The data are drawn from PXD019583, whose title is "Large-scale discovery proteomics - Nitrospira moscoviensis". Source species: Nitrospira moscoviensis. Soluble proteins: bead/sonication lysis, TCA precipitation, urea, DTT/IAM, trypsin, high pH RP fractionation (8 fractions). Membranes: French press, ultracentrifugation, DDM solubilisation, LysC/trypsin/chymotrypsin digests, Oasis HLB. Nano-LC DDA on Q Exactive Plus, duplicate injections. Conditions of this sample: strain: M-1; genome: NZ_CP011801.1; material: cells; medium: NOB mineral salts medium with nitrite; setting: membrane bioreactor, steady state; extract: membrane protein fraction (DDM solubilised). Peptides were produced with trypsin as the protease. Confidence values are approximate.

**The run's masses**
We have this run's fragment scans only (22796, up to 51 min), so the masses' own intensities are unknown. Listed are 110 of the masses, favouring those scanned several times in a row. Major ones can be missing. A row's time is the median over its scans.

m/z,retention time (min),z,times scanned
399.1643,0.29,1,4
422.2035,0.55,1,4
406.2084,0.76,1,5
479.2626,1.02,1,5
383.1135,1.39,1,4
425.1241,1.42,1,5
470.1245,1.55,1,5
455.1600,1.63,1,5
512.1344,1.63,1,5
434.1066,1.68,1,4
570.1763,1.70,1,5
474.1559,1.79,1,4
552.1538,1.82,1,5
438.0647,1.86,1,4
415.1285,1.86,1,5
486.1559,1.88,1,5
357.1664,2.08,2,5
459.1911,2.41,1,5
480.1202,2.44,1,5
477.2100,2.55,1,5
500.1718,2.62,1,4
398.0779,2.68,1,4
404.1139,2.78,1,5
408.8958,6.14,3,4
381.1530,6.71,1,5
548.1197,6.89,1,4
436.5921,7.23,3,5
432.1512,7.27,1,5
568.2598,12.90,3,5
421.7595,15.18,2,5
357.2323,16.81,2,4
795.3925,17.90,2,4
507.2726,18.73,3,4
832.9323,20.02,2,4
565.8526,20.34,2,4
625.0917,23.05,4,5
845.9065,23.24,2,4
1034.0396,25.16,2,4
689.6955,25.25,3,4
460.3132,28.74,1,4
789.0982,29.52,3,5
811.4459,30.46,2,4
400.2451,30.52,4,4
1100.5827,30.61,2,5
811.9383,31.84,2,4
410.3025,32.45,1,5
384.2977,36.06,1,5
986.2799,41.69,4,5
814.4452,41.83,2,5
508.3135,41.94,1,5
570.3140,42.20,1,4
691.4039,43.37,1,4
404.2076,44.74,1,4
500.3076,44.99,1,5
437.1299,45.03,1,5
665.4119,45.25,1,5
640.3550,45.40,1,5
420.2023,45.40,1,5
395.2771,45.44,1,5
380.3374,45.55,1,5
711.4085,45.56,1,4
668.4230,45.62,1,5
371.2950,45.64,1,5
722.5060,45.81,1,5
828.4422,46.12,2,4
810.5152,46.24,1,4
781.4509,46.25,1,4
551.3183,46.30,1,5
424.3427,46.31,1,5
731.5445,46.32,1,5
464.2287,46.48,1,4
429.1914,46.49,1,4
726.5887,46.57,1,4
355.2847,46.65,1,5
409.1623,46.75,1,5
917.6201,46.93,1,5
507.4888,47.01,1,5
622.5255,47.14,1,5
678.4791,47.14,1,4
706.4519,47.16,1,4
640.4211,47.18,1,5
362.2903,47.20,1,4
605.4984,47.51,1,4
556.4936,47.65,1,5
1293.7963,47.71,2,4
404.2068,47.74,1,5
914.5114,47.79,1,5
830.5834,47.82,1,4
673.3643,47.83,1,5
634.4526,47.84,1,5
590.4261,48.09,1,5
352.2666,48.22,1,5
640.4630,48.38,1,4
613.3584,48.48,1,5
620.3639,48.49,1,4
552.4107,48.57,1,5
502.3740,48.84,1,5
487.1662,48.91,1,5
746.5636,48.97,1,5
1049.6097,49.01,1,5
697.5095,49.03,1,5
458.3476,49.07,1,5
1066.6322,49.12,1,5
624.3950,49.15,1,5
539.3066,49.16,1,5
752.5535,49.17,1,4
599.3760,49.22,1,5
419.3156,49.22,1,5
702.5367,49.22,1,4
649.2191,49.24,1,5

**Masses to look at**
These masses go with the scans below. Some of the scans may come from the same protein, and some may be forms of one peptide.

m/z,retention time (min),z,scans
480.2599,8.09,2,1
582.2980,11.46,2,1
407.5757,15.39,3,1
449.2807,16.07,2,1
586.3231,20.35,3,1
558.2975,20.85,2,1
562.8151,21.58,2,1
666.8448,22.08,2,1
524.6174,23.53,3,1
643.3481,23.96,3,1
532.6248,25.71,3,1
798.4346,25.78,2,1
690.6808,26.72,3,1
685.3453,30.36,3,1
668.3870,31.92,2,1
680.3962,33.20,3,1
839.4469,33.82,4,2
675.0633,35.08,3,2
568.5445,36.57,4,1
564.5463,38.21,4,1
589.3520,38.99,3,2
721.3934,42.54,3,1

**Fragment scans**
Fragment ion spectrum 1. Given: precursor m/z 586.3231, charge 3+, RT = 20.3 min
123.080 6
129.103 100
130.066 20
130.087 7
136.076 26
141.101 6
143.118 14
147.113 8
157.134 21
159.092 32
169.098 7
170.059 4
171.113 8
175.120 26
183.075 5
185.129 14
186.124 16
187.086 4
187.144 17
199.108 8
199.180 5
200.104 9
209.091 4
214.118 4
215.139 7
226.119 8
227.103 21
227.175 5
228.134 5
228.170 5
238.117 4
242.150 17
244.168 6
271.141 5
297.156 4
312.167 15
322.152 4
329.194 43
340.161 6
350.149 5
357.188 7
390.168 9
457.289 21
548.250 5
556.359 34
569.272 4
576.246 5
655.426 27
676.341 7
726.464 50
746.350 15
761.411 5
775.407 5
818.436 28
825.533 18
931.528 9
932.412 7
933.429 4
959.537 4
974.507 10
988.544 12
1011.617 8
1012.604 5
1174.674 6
Matched peaks: 136.076: imm Y; 143.118: internal VA-CO; 159.092: imm W; 169.098: b2-NH3; 171.113: internal VA; 175.120: y1; 186.124: b2; 199.108: internal PE-CO; 209.091: internal PE-H2O; 226.119: b3-NH3; 227.103: internal PE; 228.170: internal VK; 312.167: y3-NH3; 329.194: y3; 340.161: b4-NH3; 350.149: internal YW; 357.188: b4; 390.168: internal PEY; 457.289: y4; 556.359: y5; 576.246: internal PEYW; 655.426: y6; 726.464: y7; 746.350: b7; 825.533: y8; 1011.617: y9; 1174.674: y10
Peptide matches:
1. GKGNPEYWVAVVKPGR	confident, 99%

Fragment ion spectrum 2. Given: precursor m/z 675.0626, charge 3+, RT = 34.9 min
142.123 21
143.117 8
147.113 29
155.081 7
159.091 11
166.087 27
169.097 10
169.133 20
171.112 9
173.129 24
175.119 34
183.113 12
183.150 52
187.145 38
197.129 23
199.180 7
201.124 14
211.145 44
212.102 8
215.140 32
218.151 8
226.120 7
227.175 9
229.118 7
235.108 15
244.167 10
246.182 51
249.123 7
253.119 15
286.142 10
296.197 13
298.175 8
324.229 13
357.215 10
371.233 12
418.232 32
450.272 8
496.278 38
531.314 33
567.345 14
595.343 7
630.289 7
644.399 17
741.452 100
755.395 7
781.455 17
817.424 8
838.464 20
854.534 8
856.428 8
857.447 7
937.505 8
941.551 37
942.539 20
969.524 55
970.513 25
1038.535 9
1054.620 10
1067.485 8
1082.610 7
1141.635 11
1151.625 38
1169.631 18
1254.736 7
Matched peaks: 143.117: internal IG-CO; 147.113: y1; 171.112: internal IG; 173.129: internal TV-CO; 183.113: internal TV-H2O; 183.150: internal LP-CO; 187.145: a2; 197.129: b2-H2O; 199.180: internal LI-CO; 201.124: internal TV; 211.145: internal LP; 215.140: b2; 227.175: internal LI; 246.182: y2; 286.142: internal IGD; 296.197: b3-H2O; 298.175: internal SLP; 324.229: internal LPL; 371.233: y7(2+); 418.232: y4; 496.278: internal PLIGD; 531.314: y5; 595.343: internal PLIGDV; 644.399: y6; 741.452: y7; 781.455: b7; 838.464: b8; 854.534: y8; 941.551: y9; 969.524: b9; 1082.610: b10; 1141.635: a11; 1151.625: b11-H2O; 1169.631: b11
Peptide matches:
1. LTVVRPDGMISLPLIGDVK	confident, 99%

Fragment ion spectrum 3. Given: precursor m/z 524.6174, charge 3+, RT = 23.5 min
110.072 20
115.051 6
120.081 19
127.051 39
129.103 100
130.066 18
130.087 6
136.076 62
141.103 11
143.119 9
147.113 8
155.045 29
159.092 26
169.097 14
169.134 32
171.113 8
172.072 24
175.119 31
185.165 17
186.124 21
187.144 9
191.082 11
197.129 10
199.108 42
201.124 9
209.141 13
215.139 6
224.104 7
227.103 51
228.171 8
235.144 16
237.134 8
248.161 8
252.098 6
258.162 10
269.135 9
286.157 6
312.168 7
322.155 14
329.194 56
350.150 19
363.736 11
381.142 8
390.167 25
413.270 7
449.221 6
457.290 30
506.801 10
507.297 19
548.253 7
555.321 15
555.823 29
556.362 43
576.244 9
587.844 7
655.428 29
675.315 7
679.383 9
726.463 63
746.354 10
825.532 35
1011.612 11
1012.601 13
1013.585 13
Against scan 1, the neutral mass is about 185.12 Da lighter. The peaks in common include that scan's y1, y3, y4, y5, y6, y7, y8 and y9. Moved by the same mass: scan 1's b4 to 172.072 (b2 here).
Matched peaks: 136.076: imm Y; 155.045: b2-NH3; 159.092: imm W; 172.072: b2; 175.119: y1; 252.098: b3-NH3; 312.168: y3-NH3; 329.194: y3; 363.736: y7(2+); 381.142: b4-NH3; 390.167: internal PEY; 413.270: y8(2+); 449.221: internal YWV; 457.290: y4; 556.362: y5; 576.244: internal PEYW; 587.844: y10(2+); 655.428: y6; 675.315: internal PEYWV; 726.463: y7; 746.354: internal PEYWVA; 825.532: y8; 1011.612: y9
Peptide matches:
1. GNPEYWVAVVKPGR	confident, 99%

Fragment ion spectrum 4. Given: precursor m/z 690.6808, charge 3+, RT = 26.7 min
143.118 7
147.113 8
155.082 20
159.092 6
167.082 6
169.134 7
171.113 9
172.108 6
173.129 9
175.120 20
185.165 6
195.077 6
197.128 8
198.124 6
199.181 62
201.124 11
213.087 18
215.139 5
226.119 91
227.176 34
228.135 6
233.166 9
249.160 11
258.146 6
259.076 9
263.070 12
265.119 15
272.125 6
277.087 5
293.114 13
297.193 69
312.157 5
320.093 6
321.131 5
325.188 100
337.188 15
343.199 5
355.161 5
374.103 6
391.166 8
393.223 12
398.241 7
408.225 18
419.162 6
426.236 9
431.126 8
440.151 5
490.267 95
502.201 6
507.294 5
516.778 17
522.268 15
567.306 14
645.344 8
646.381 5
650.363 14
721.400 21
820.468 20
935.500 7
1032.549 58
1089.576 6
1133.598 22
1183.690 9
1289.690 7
Matched peaks: 175.120: y1; 199.181: a2; 227.176: b2; 258.146: internal GVT; 272.125: internal DGV; 312.157: internal PDV; 320.093: internal M(ox)DG; 393.223: y3; 419.162: internal M(ox)DGV; 440.151: internal YEM(ox); 516.778: y9(2+); 522.268: y4; 567.306: y10(2+); 645.344: y12(2+); 650.363: y5; 721.400: y6; 820.468: y7; 935.500: y8; 1032.549: y9; 1133.598: y10; 1289.690: y12
Peptide matches:
1. ILYEM(ox)DGVTPDVAKEAFR	confident, 99%

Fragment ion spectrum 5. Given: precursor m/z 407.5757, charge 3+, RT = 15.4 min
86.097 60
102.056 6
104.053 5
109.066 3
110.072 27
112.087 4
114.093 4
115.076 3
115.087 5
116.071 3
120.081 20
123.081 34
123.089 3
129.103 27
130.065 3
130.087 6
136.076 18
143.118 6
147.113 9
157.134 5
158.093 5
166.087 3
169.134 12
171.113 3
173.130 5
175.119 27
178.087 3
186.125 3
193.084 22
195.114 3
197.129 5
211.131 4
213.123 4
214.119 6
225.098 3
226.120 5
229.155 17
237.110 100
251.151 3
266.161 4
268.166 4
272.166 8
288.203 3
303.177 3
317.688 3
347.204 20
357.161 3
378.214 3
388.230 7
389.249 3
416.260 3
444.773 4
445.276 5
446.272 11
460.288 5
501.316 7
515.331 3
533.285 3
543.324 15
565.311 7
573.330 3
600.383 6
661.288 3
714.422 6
Matched peaks: 86.097: imm L/I; 110.072: imm H; 112.087: imm R-NH3; 114.093: a1; 158.093: y1-NH3; 175.119: y1; 195.114: b2-H2O; 213.123: b2; 268.166: internal PVA; 272.166: y5(2+); 347.204: y3; 388.230: b7(2+); 446.272: y4; 543.324: y5; 565.311: b5
Peptide matches:
1. (fo)-LASHKLPVATR	fairly confident, 90%

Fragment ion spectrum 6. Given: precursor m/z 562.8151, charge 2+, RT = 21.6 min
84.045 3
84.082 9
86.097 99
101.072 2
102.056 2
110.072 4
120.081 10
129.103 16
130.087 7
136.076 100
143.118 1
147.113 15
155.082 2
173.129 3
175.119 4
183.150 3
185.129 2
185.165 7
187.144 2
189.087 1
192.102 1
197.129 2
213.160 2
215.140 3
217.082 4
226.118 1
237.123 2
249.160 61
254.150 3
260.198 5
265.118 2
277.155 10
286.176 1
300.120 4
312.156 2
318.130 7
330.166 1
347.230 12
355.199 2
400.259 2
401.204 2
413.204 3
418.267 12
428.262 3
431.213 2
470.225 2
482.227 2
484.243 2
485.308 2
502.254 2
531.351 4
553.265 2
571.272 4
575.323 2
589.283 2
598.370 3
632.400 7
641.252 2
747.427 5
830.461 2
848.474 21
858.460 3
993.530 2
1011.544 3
Matched peaks: 84.082: imm K-NH3; 86.097: imm L/I; 129.103: y1-H2O; 130.087: y1-NH3; 136.076: imm Y; 147.113: y1; 185.129: internal IA; 187.144: internal TI-CO; 189.087: internal TD-CO; 197.129: internal TI-H2O; 215.140: internal TI; 217.082: internal TD; 237.123: internal YT-CO; 249.160: a2; 260.198: y2; 265.118: internal YT; 277.155: b2; 286.176: internal TIA; 300.120: internal TDT-H2O; 312.156: internal DTI-H2O; 318.130: internal TDT; 330.166: internal DTI; 347.230: y3; 400.259: y4-H2O; 401.204: internal DTIA; 418.267: y4; 431.213: internal TDTI; 531.351: y5; 632.400: y6; 747.427: y7; 830.461: y8-H2O; 848.474: y8; 993.530: y9-H2O; 1011.544: y9
Peptide matches:
1. LYTDTIASIK	confident, 99%

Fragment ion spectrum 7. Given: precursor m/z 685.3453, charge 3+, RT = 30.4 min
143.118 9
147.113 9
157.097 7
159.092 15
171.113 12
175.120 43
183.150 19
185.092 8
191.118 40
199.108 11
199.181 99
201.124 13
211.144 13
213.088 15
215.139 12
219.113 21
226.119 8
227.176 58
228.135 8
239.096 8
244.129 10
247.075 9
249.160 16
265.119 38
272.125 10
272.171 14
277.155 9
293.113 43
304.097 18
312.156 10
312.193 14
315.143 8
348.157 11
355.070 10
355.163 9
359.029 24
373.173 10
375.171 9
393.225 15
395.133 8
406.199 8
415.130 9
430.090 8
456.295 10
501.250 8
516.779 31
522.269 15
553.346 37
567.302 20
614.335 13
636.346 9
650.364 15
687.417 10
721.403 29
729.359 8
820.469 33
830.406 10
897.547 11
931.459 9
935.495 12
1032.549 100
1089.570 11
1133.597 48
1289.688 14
Against scan 4, this peptide measures about 16.01 Da lighter. Shared peaks include that scan's y6, y7, y8, y9, y9(2+), y10, y10(2+) and y12.
Matched peaks: 143.118: internal VA-CO; 157.097: internal GV; 171.113: internal VA; 175.120: y1; 185.092: internal PD-CO; 191.118: internal AF-CO; 199.108: internal TP; 199.181: a2; 201.124: internal VT; 213.088: internal PD; 219.113: internal AF; 227.176: b2; 247.075: internal MD; 249.160: internal LY-CO; 265.119: internal YE-CO; 272.125: internal DGV; 277.155: internal LY; 293.113: internal YE; 304.097: internal MDG; 312.156: internal PDV; 348.157: internal EAF; 373.173: internal DGVT; 393.225: y3; 406.199: internal LYE; 516.779: y9(2+); 522.269: y4; 567.302: y10(2+); 636.346: y12-H2O(2+); 650.364: y5; 721.403: y6; 820.469: y7; 931.459: b17-H2O(2+); 935.495: y8; 1032.549: y9; 1133.597: y10; 1289.688: y12
Peptide matches:
1. ILYEMDGVTPDVAKEAFR	fairly confident, 90%

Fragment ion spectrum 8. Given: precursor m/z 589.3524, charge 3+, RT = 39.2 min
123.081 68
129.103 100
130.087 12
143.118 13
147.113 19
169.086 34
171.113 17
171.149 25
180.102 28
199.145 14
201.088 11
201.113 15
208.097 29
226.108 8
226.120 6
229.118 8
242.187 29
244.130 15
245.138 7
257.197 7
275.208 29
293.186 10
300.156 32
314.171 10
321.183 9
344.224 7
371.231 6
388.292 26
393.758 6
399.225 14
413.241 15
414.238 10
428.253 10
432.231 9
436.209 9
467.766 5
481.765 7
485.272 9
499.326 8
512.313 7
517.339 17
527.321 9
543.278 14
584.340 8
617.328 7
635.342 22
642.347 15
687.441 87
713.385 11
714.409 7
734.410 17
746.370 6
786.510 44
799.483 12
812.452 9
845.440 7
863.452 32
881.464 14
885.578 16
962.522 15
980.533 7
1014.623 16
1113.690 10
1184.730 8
Matched peaks: 129.103: a2; 130.087: y1-NH3; 147.113: y1; 226.120: b3-H2O; 244.130: b3; 485.272: b5; 584.340: b6
Peptide matches:
1. VGSLQVVLSVEKLQHK at M+2	tentative, 45%
2. another sequence or form	tentative, 55%

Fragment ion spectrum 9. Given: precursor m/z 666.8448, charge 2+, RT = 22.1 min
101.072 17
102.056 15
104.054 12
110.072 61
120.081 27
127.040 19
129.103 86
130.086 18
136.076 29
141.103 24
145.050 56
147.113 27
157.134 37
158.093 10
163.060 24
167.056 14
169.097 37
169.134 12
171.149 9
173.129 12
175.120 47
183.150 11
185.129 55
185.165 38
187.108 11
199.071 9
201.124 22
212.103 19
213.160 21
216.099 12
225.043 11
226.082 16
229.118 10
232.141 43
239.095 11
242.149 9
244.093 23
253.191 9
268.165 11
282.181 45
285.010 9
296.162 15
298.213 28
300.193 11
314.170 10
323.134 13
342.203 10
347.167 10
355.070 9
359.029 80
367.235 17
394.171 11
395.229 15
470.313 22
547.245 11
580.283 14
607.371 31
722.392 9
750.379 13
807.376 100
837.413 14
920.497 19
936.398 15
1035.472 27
Matched peaks: 102.056: imm E; 136.076: imm Y; 157.134: a2; 158.093: y1-NH3; 175.120: y1; 185.129: b2; 232.141: y2; 298.213: b3; 342.203: internal IVE; 347.167: y3; 547.245: y5; 807.376: y7; 936.398: y8; 1035.472: y9
Peptide matches:
1. LAIVEPYAEDGR	confident, 99%

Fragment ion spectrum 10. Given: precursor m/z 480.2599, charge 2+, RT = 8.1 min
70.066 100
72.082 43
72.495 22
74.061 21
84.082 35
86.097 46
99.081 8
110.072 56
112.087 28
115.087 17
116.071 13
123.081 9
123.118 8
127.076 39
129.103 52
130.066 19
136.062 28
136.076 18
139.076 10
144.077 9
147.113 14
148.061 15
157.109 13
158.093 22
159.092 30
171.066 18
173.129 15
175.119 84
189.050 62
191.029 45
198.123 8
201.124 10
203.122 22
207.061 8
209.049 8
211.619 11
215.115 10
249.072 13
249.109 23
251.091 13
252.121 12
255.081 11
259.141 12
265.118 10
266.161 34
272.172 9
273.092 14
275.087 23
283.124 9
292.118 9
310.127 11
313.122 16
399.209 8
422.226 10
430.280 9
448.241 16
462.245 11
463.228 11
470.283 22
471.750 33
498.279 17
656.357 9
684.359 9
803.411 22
Matched peaks: 72.082: imm V; 74.061: imm T; 112.087: imm R-NH3; 157.109: y1-H2O; 158.093: y1-NH3; 159.092: imm W; 175.119: y1; 259.141: y2-NH3; 399.209: b4; 462.245: y3; 470.283: a5; 471.750: p-NH3(2+); 498.279: b5; 684.359: b6; 803.411: y7
Peptide matches:
1. RGGQVWTR	fairly confident, 90%

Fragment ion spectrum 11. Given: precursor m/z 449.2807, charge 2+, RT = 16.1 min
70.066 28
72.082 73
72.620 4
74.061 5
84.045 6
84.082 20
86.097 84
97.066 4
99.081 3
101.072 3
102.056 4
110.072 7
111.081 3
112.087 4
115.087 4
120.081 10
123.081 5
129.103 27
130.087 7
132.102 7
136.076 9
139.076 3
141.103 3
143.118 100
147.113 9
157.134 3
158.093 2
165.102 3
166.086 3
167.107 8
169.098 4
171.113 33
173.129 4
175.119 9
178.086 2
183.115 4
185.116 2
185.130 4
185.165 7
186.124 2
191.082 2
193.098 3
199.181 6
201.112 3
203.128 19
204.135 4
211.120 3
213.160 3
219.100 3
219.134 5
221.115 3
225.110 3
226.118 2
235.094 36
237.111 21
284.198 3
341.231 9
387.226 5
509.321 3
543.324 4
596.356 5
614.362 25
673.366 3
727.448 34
Matched peaks: 70.066: imm P; 72.082: imm V; 86.097: imm L/I; 112.087: imm R-NH3; 132.102: y1; 141.103: internal PA-CO; 143.118: a2; 157.134: internal LA-CO; 169.098: internal PA; 171.113: b2; 185.130: internal LA; 185.165: internal VL-CO; 213.160: internal VL; 219.134: y2; 284.198: b3; 341.231: internal LAR; 387.226: y4; 543.324: y5; 596.356: y6-H2O; 614.362: y6; 727.448: y7
Peptide matches:
1. AVLARPASI	confident, 99%

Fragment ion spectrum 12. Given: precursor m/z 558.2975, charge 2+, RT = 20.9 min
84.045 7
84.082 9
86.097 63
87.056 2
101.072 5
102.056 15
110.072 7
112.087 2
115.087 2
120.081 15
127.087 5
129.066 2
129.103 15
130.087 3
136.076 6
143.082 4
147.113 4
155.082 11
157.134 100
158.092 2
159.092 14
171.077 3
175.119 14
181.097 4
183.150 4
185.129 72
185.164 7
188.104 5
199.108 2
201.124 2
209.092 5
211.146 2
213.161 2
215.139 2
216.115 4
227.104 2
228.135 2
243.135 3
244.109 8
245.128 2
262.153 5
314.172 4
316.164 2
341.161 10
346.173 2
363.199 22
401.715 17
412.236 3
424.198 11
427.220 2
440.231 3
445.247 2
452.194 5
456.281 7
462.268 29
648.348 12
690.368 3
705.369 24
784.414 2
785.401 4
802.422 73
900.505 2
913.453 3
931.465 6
Matched peaks: 84.045: imm E-H2O; 86.097: imm L/I; 102.056: imm E; 112.087: imm R-NH3; 127.087: internal PG-CO; 155.082: internal PG; 157.134: a2; 158.092: y1-NH3; 159.092: imm W; 175.119: y1; 185.129: b2; 199.108: internal EP-CO; 201.124: internal VT; 209.092: internal EP-H2O; 215.139: internal LE-CO; 216.115: internal GW-CO; 227.104: internal EP; 243.135: internal LE; 244.109: internal GW; 245.128: y2-NH3; 262.153: y2; 314.172: b3; 316.164: y5-NH3(2+); 341.161: internal PGW; 346.173: y3-NH3; 363.199: y3; 401.715: y7(2+); 440.231: internal PGWV; 462.268: y4; 648.348: y5; 705.369: y6; 784.414: y7-H2O; 785.401: y7-NH3; 802.422: y7; 913.453: y8-H2O; 931.465: y8
Peptide matches:
1. ALEPGWVTSR	confident, 99%

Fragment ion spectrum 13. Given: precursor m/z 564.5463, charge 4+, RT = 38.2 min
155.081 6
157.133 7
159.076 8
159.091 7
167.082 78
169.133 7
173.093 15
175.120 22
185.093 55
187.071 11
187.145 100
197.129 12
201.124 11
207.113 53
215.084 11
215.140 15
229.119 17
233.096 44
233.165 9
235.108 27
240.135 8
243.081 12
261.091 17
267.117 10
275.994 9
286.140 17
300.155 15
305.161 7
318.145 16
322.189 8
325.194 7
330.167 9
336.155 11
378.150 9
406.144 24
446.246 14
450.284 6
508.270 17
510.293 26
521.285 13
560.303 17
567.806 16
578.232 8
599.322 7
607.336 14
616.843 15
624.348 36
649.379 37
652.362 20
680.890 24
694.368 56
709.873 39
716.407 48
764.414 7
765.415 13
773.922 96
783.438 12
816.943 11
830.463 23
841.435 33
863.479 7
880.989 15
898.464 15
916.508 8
Matched peaks: 233.096: a2; 243.081: b2-H2O; 261.091: b2; 286.140: internal VDA; 300.155: internal IDA; 318.145: internal YAT-H2O; 325.194: y5(2+); 330.167: internal TID; 336.155: internal YAT; 406.144: b3-H2O; 450.284: y3; 510.293: y8(2+); 567.806: y9(2+); 578.232: b5-H2O; 624.348: y10(2+); 649.379: y5; 680.890: y11(2+); 716.407: y12(2+); 764.414: y6; 765.415: y13-NH3(2+); 773.922: y13(2+); 830.463: y14(2+); 863.479: y7; 880.989: y15(2+); 916.508: y16(2+)
Peptide matches:
1. EMYATIDALIDRVDAQFRK	confident, 99%

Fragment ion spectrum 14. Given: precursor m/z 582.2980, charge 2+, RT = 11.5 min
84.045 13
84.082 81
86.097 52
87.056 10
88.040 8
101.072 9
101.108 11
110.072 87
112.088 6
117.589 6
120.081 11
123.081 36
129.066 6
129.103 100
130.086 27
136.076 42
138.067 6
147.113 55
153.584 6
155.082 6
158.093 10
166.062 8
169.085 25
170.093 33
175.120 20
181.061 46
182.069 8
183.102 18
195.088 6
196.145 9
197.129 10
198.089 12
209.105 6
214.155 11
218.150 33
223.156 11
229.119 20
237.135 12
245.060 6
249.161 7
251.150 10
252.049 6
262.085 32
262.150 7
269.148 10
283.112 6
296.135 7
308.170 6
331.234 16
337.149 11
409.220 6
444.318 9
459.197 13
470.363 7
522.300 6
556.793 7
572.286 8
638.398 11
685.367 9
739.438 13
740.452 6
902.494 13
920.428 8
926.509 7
Matched peaks: 84.082: imm K-NH3; 86.097: imm L/I; 87.056: a1; 101.108: imm K; 110.072: imm H; 129.103: y1-H2O; 130.086: y1-NH3; 136.076: imm Y; 147.113: y1; 198.089: b2-CH4SO; 218.150: y2; 245.060: b2-NH3; 262.085: b2; 296.135: internal TGH; 308.170: internal GHI; 331.234: y3; 409.220: internal TGHI; 444.318: y4; 459.197: internal YTGH; 638.398: y6; 739.438: y7
Peptide matches:
1. NM(ox)YTGHILAK	confident, 99%

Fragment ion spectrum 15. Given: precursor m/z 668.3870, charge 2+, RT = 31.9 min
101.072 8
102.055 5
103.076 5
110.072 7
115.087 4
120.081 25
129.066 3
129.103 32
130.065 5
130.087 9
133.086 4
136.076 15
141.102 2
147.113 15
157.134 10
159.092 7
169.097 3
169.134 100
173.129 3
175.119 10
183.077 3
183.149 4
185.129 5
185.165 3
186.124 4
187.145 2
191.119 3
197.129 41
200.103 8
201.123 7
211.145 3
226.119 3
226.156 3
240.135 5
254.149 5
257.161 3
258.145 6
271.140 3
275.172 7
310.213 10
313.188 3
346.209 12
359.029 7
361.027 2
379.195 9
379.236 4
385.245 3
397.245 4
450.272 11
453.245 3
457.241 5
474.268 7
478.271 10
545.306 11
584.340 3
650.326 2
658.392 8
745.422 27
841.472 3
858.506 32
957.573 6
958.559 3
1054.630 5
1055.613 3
Matched peaks: 101.072: imm Q; 129.103: y1-H2O; 130.087: y1-NH3; 147.113: y1; 183.077: b2; 254.149: a3; 257.161: y2-H2O; 258.145: y2-NH3; 271.140: internal AQA; 275.172: y2; 310.213: internal PVL; 313.188: internal LAQ; 346.209: y3; 379.195: b4; 385.245: internal LSLA; 397.245: internal PVLS; 450.272: a5; 457.241: y4-NH3; 474.268: y4; 478.271: b5; 545.306: y5; 658.392: y6; 745.422: y7; 841.472: y8-NH3; 858.506: y8; 957.573: y9; 1054.630: y10
Peptide matches:
1. (pyro)-QAVPVLSLAQAQK	confident, 99%

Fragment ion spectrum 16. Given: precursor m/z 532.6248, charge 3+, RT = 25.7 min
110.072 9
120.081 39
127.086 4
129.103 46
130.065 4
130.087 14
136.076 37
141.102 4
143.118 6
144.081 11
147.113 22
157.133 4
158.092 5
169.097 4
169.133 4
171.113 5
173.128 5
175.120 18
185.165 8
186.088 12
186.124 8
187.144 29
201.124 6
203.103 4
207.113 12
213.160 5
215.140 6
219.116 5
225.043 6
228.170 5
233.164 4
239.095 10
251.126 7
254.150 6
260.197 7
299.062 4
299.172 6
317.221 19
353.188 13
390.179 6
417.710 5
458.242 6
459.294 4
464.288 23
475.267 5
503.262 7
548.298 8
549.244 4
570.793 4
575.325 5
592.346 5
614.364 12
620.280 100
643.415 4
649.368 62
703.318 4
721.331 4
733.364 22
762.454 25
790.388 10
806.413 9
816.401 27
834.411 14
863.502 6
Matched peaks: 120.081: imm F; 129.103: y1-H2O; 130.087: y1-NH3; 136.076: imm Y; 143.118: internal LG-CO; 147.113: y1; 158.092: internal GQ-CO; 171.113: internal LG; 186.088: internal GQ; 187.144: internal IT-CO; 207.113: a2; 215.140: internal IT; 260.197: y2; 299.172: internal LGQ; 317.221: y3; 390.179: internal GQFG; 417.710: b8(2+); 464.288: y4; 575.325: y5-NH3; 592.346: y5; 620.280: b6; 649.368: y6; 733.364: b7; 762.454: y7; 806.413: a8; 816.401: b8-H2O; 834.411: b8; 863.502: y8
Peptide matches:
1. AYRGGDITLGQFGLK	confident, 99%

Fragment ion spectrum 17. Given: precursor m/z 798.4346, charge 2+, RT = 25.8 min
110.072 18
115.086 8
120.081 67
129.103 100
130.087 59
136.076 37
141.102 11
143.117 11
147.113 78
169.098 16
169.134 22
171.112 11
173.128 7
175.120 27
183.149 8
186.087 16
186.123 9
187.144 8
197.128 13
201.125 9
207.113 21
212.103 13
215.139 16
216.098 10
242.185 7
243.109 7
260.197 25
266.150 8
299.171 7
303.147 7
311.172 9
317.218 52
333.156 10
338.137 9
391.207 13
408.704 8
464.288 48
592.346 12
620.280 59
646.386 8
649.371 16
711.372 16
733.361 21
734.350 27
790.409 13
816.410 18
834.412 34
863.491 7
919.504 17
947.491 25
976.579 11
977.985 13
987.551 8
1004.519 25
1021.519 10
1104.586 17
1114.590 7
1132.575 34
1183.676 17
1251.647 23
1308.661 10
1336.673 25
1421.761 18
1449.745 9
Same neutral mass as scan 16, in a different charge state and at about the same time. Shared peaks include scan 16's b8, y1, y2, y3, y4, y5, y6 and y8.
Matched peaks: 120.081: imm F; 129.103: y1-H2O; 130.087: y1-NH3; 136.076: imm Y; 143.117: internal LG-CO; 147.113: y1; 171.112: internal LG; 186.087: internal GQ; 187.144: internal IT-CO; 197.128: internal IT-H2O; 207.113: a2; 215.139: internal IT; 242.185: y2-H2O; 260.197: y2; 299.171: internal LGQ; 317.218: y3; 333.156: internal GQF; 391.207: b3; 408.704: b8-H2O(2+); 464.288: y4; 592.346: y5; 620.280: b6; 649.371: y6; 733.361: b7; 816.410: b8-H2O; 834.412: b8; 863.491: y8; 919.504: a9; 947.491: b9; 976.579: y9; 1004.519: b10; 1104.586: a11; 1132.575: b11; 1336.673: b13; 1421.761: a14; 1449.745: b14
Peptide matches:
1. AYRGGDITLGQFGLK	confident, 99%

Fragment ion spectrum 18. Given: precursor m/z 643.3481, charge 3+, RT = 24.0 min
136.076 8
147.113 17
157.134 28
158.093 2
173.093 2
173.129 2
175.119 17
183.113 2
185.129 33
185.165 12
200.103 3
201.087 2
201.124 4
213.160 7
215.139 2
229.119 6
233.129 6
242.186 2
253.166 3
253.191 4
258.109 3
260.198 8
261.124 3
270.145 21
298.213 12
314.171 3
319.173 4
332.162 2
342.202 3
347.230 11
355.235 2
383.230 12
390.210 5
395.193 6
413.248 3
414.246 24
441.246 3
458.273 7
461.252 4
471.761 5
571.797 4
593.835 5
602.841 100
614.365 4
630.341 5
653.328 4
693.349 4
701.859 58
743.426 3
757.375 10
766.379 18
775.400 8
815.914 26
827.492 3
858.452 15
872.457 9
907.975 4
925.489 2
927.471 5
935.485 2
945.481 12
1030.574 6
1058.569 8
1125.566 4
Compared with scan 9, the neutral mass is about 595.35 Da heavier. Recurring here: scan 9's b2, b3 and y1. Moved by the same mass: scan 9's y2 to 827.492 (y8 here).
Matched peaks: 136.076: imm Y; 157.134: a2; 158.093: y1-NH3; 173.093: internal AE-CO; 175.119: y1; 185.129: b2; 185.165: internal IV-CO; 201.087: internal AE; 201.124: internal VE-CO; 213.160: internal IV; 229.119: internal VE; 233.129: internal PY-CO; 261.124: internal PY; 298.213: b3; 332.162: internal PYA; 342.202: internal IVE; 383.230: internal VPSV; 414.246: y8(2+); 441.246: y4-NH3; 458.273: y4; 471.761: y9(2+); 571.797: y11(2+); 614.365: y6; 653.328: y12(2+); 693.349: y13-NH3(2+); 701.859: y13(2+); 757.375: y14-H2O(2+); 766.379: y14(2+); 775.400: b15-H2O(2+); 815.914: y15(2+); 827.492: y8; 872.457: y16(2+); 907.975: y17(2+); 925.489: y9-NH3; 1125.566: y11-NH3
Peptide matches:
1. LAIVEPYAEDGRGVPSVR	confident, 99%

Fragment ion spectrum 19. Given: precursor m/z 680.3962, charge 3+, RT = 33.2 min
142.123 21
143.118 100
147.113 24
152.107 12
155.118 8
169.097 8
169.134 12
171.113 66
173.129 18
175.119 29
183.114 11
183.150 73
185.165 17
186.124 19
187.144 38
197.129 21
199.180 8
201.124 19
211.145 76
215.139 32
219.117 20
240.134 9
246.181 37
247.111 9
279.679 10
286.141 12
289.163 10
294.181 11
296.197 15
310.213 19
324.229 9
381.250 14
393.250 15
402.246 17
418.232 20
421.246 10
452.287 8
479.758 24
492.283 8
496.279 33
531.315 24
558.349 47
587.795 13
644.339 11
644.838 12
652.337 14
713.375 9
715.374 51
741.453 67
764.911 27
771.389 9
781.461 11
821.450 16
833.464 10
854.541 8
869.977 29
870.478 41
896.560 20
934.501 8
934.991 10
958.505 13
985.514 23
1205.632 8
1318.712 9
Against scan 2, this peptide measures about 16.00 Da heavier. The peaks in common include scan 2's b2, b7, y1, y2, y4, y5, y7 and y8. Shifted by that mass: that scan's b9 to 985.514.
Matched peaks: 147.113: y1; 187.144: a2; 197.129: b2-H2O; 215.139: b2; 246.181: y2; 286.141: internal IGD; 296.197: b3-H2O; 324.229: internal LPL; 381.250: internal PLIG; 418.232: y4; 496.279: internal PLIGD; 531.315: y5; 741.453: y7; 781.461: b7; 821.450: b8-NH3; 854.541: y8; 985.514: b9
Peptide matches:
1. LTVVRPDGM(ox)ISLPLIGDVK	fairly confident, 90%
Probably co-isolated: ISFDGSIIDEKNFAVIGGR (3+, m/z 680.03): 175.119: y1; 201.124: b2; 289.163: y3; 402.246: y4; 833.464: y8; 1205.632: y11; 1318.712: y12

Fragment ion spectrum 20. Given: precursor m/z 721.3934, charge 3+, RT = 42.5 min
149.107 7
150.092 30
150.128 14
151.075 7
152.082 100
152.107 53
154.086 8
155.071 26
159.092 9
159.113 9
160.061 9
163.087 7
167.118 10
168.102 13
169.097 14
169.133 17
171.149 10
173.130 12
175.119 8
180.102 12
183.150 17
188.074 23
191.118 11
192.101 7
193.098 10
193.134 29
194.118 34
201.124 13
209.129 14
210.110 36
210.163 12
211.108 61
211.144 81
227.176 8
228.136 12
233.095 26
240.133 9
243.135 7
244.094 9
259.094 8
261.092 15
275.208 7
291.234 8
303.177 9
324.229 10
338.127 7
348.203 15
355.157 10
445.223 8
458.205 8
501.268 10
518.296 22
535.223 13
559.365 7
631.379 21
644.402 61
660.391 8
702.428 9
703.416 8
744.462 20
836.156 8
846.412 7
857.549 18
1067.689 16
Matched peaks: none made
Peptide matches: unknown

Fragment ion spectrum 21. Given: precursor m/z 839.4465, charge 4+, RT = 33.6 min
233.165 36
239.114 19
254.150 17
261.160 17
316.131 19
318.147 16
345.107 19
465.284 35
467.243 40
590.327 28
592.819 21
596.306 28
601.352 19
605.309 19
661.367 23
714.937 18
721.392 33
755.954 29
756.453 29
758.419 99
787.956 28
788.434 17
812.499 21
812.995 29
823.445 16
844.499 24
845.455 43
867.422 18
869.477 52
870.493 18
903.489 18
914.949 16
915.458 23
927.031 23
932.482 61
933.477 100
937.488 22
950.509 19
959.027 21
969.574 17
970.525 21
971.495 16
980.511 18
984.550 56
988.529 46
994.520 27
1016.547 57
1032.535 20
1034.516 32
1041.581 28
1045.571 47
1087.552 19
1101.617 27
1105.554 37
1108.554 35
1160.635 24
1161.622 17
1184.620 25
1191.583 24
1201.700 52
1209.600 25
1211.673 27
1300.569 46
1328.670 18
Matched peaks: none made
Peptide matches: no reliable match

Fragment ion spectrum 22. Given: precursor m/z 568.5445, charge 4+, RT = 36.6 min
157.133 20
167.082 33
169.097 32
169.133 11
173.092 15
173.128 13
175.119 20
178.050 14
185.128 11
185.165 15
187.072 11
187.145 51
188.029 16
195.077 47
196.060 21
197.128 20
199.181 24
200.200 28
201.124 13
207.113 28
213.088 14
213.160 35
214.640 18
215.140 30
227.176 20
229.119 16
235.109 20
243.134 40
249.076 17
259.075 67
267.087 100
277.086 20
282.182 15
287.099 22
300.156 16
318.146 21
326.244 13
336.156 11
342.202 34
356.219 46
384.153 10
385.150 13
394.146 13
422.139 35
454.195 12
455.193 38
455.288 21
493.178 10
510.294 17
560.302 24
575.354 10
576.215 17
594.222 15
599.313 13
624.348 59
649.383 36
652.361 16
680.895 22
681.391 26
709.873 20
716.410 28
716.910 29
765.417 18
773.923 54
Against scan 13, this peptide measures about 15.99 Da heavier. Shared peaks include scan 13's y5, y8(2+), y10(2+), y11(2+), y12(2+) and y13(2+). Shifted by that mass: scan 13's b2 to 277.086.
Matched peaks: 213.088: b2-CH4SO; 259.075: b2-H2O; 277.086: b2; 300.156: internal IDA; 318.146: internal YAT-H2O; 336.156: internal YAT; 342.202: internal LID; 422.139: b3-H2O; 493.178: b4-H2O; 510.294: y8(2+); 594.222: b5-H2O; 624.348: y10(2+); 649.383: y5; 680.895: y11(2+); 681.391: y11(2+) 13C; 716.410: y12(2+); 716.910: y12(2+) 13C; 765.417: y13-NH3(2+); 773.923: y13(2+)
Peptide matches:
1. EM(ox)YATIDALIDRVDAQFRK	fairly confident, 90%

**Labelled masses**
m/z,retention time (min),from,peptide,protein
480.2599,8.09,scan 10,RGGQVWTR,rplP
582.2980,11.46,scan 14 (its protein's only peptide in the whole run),NM(ox)YTGHILAK,Putative SAM-dependent methyltransferase (A0A0K2GGA7) (rests on one peptide)
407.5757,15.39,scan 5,(fo)-LASHKLPVATR,rplP
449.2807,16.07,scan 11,AVLARPASI,Uxs
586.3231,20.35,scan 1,GKGNPEYWVAVVKPGR,rplP
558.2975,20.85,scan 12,ALEPGWVTSR,rplP
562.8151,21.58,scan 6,LYTDTIASIK,yrbD
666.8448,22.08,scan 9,LAIVEPYAEDGR,Ribosome hibernation promoting factor (A0A0K2GAN6)
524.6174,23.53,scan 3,GNPEYWVAVVKPGR,rplP
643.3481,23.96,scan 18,LAIVEPYAEDGRGVPSVR,Ribosome hibernation promoting factor (A0A0K2GAN6)
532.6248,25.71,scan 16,AYRGGDITLGQFGLK,rplP
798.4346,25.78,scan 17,AYRGGDITLGQFGLK,rplP
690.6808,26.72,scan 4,ILYEM(ox)DGVTPDVAKEAFR,rplP
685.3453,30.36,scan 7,ILYEMDGVTPDVAKEAFR,rplP
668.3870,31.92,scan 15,(pyro)-QAVPVLSLAQAQK,Ribosome hibernation promoting factor (A0A0K2GAN6)
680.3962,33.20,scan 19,LTVVRPDGM(ox)ISLPLIGDVK,Uncharacterized protein (A0A0K2GGR2)
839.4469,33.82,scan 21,unknown,-
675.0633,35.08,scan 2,LTVVRPDGMISLPLIGDVK,Uncharacterized protein (A0A0K2GGR2)
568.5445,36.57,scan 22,EM(ox)YATIDALIDRVDAQFRK,Ribosome hibernation promoting factor (A0A0K2GAN6)
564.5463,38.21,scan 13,EMYATIDALIDRVDAQFRK,Ribosome hibernation promoting factor (A0A0K2GAN6)
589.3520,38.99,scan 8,VGSLQVVLSVEKLQHK at M+2 (only a guess),"Ribosome hibernation promoting factor (A0A0K2GAN6), if the peptide is right"
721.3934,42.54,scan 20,unknown,-

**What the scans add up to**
- Scans 1, 3, 4, 5, 7, 10, 12, 16 and 17: 7 peptides of Large ribosomal subunit protein uL16 (rplP, A0A0K2G9J2). These scans cover residues 21-45, 60-67 and 86-130 of its 144 residues.
- Scans 9, 13, 15, 18 and 22: 4 peptides of Ribosome hibernation promoting factor (NITMOv2_1239, A0A0K2GAN6). These scans cover residues 69-87, 125-137 and 169-186 of its 186 residues. Scan 8 may belong here too.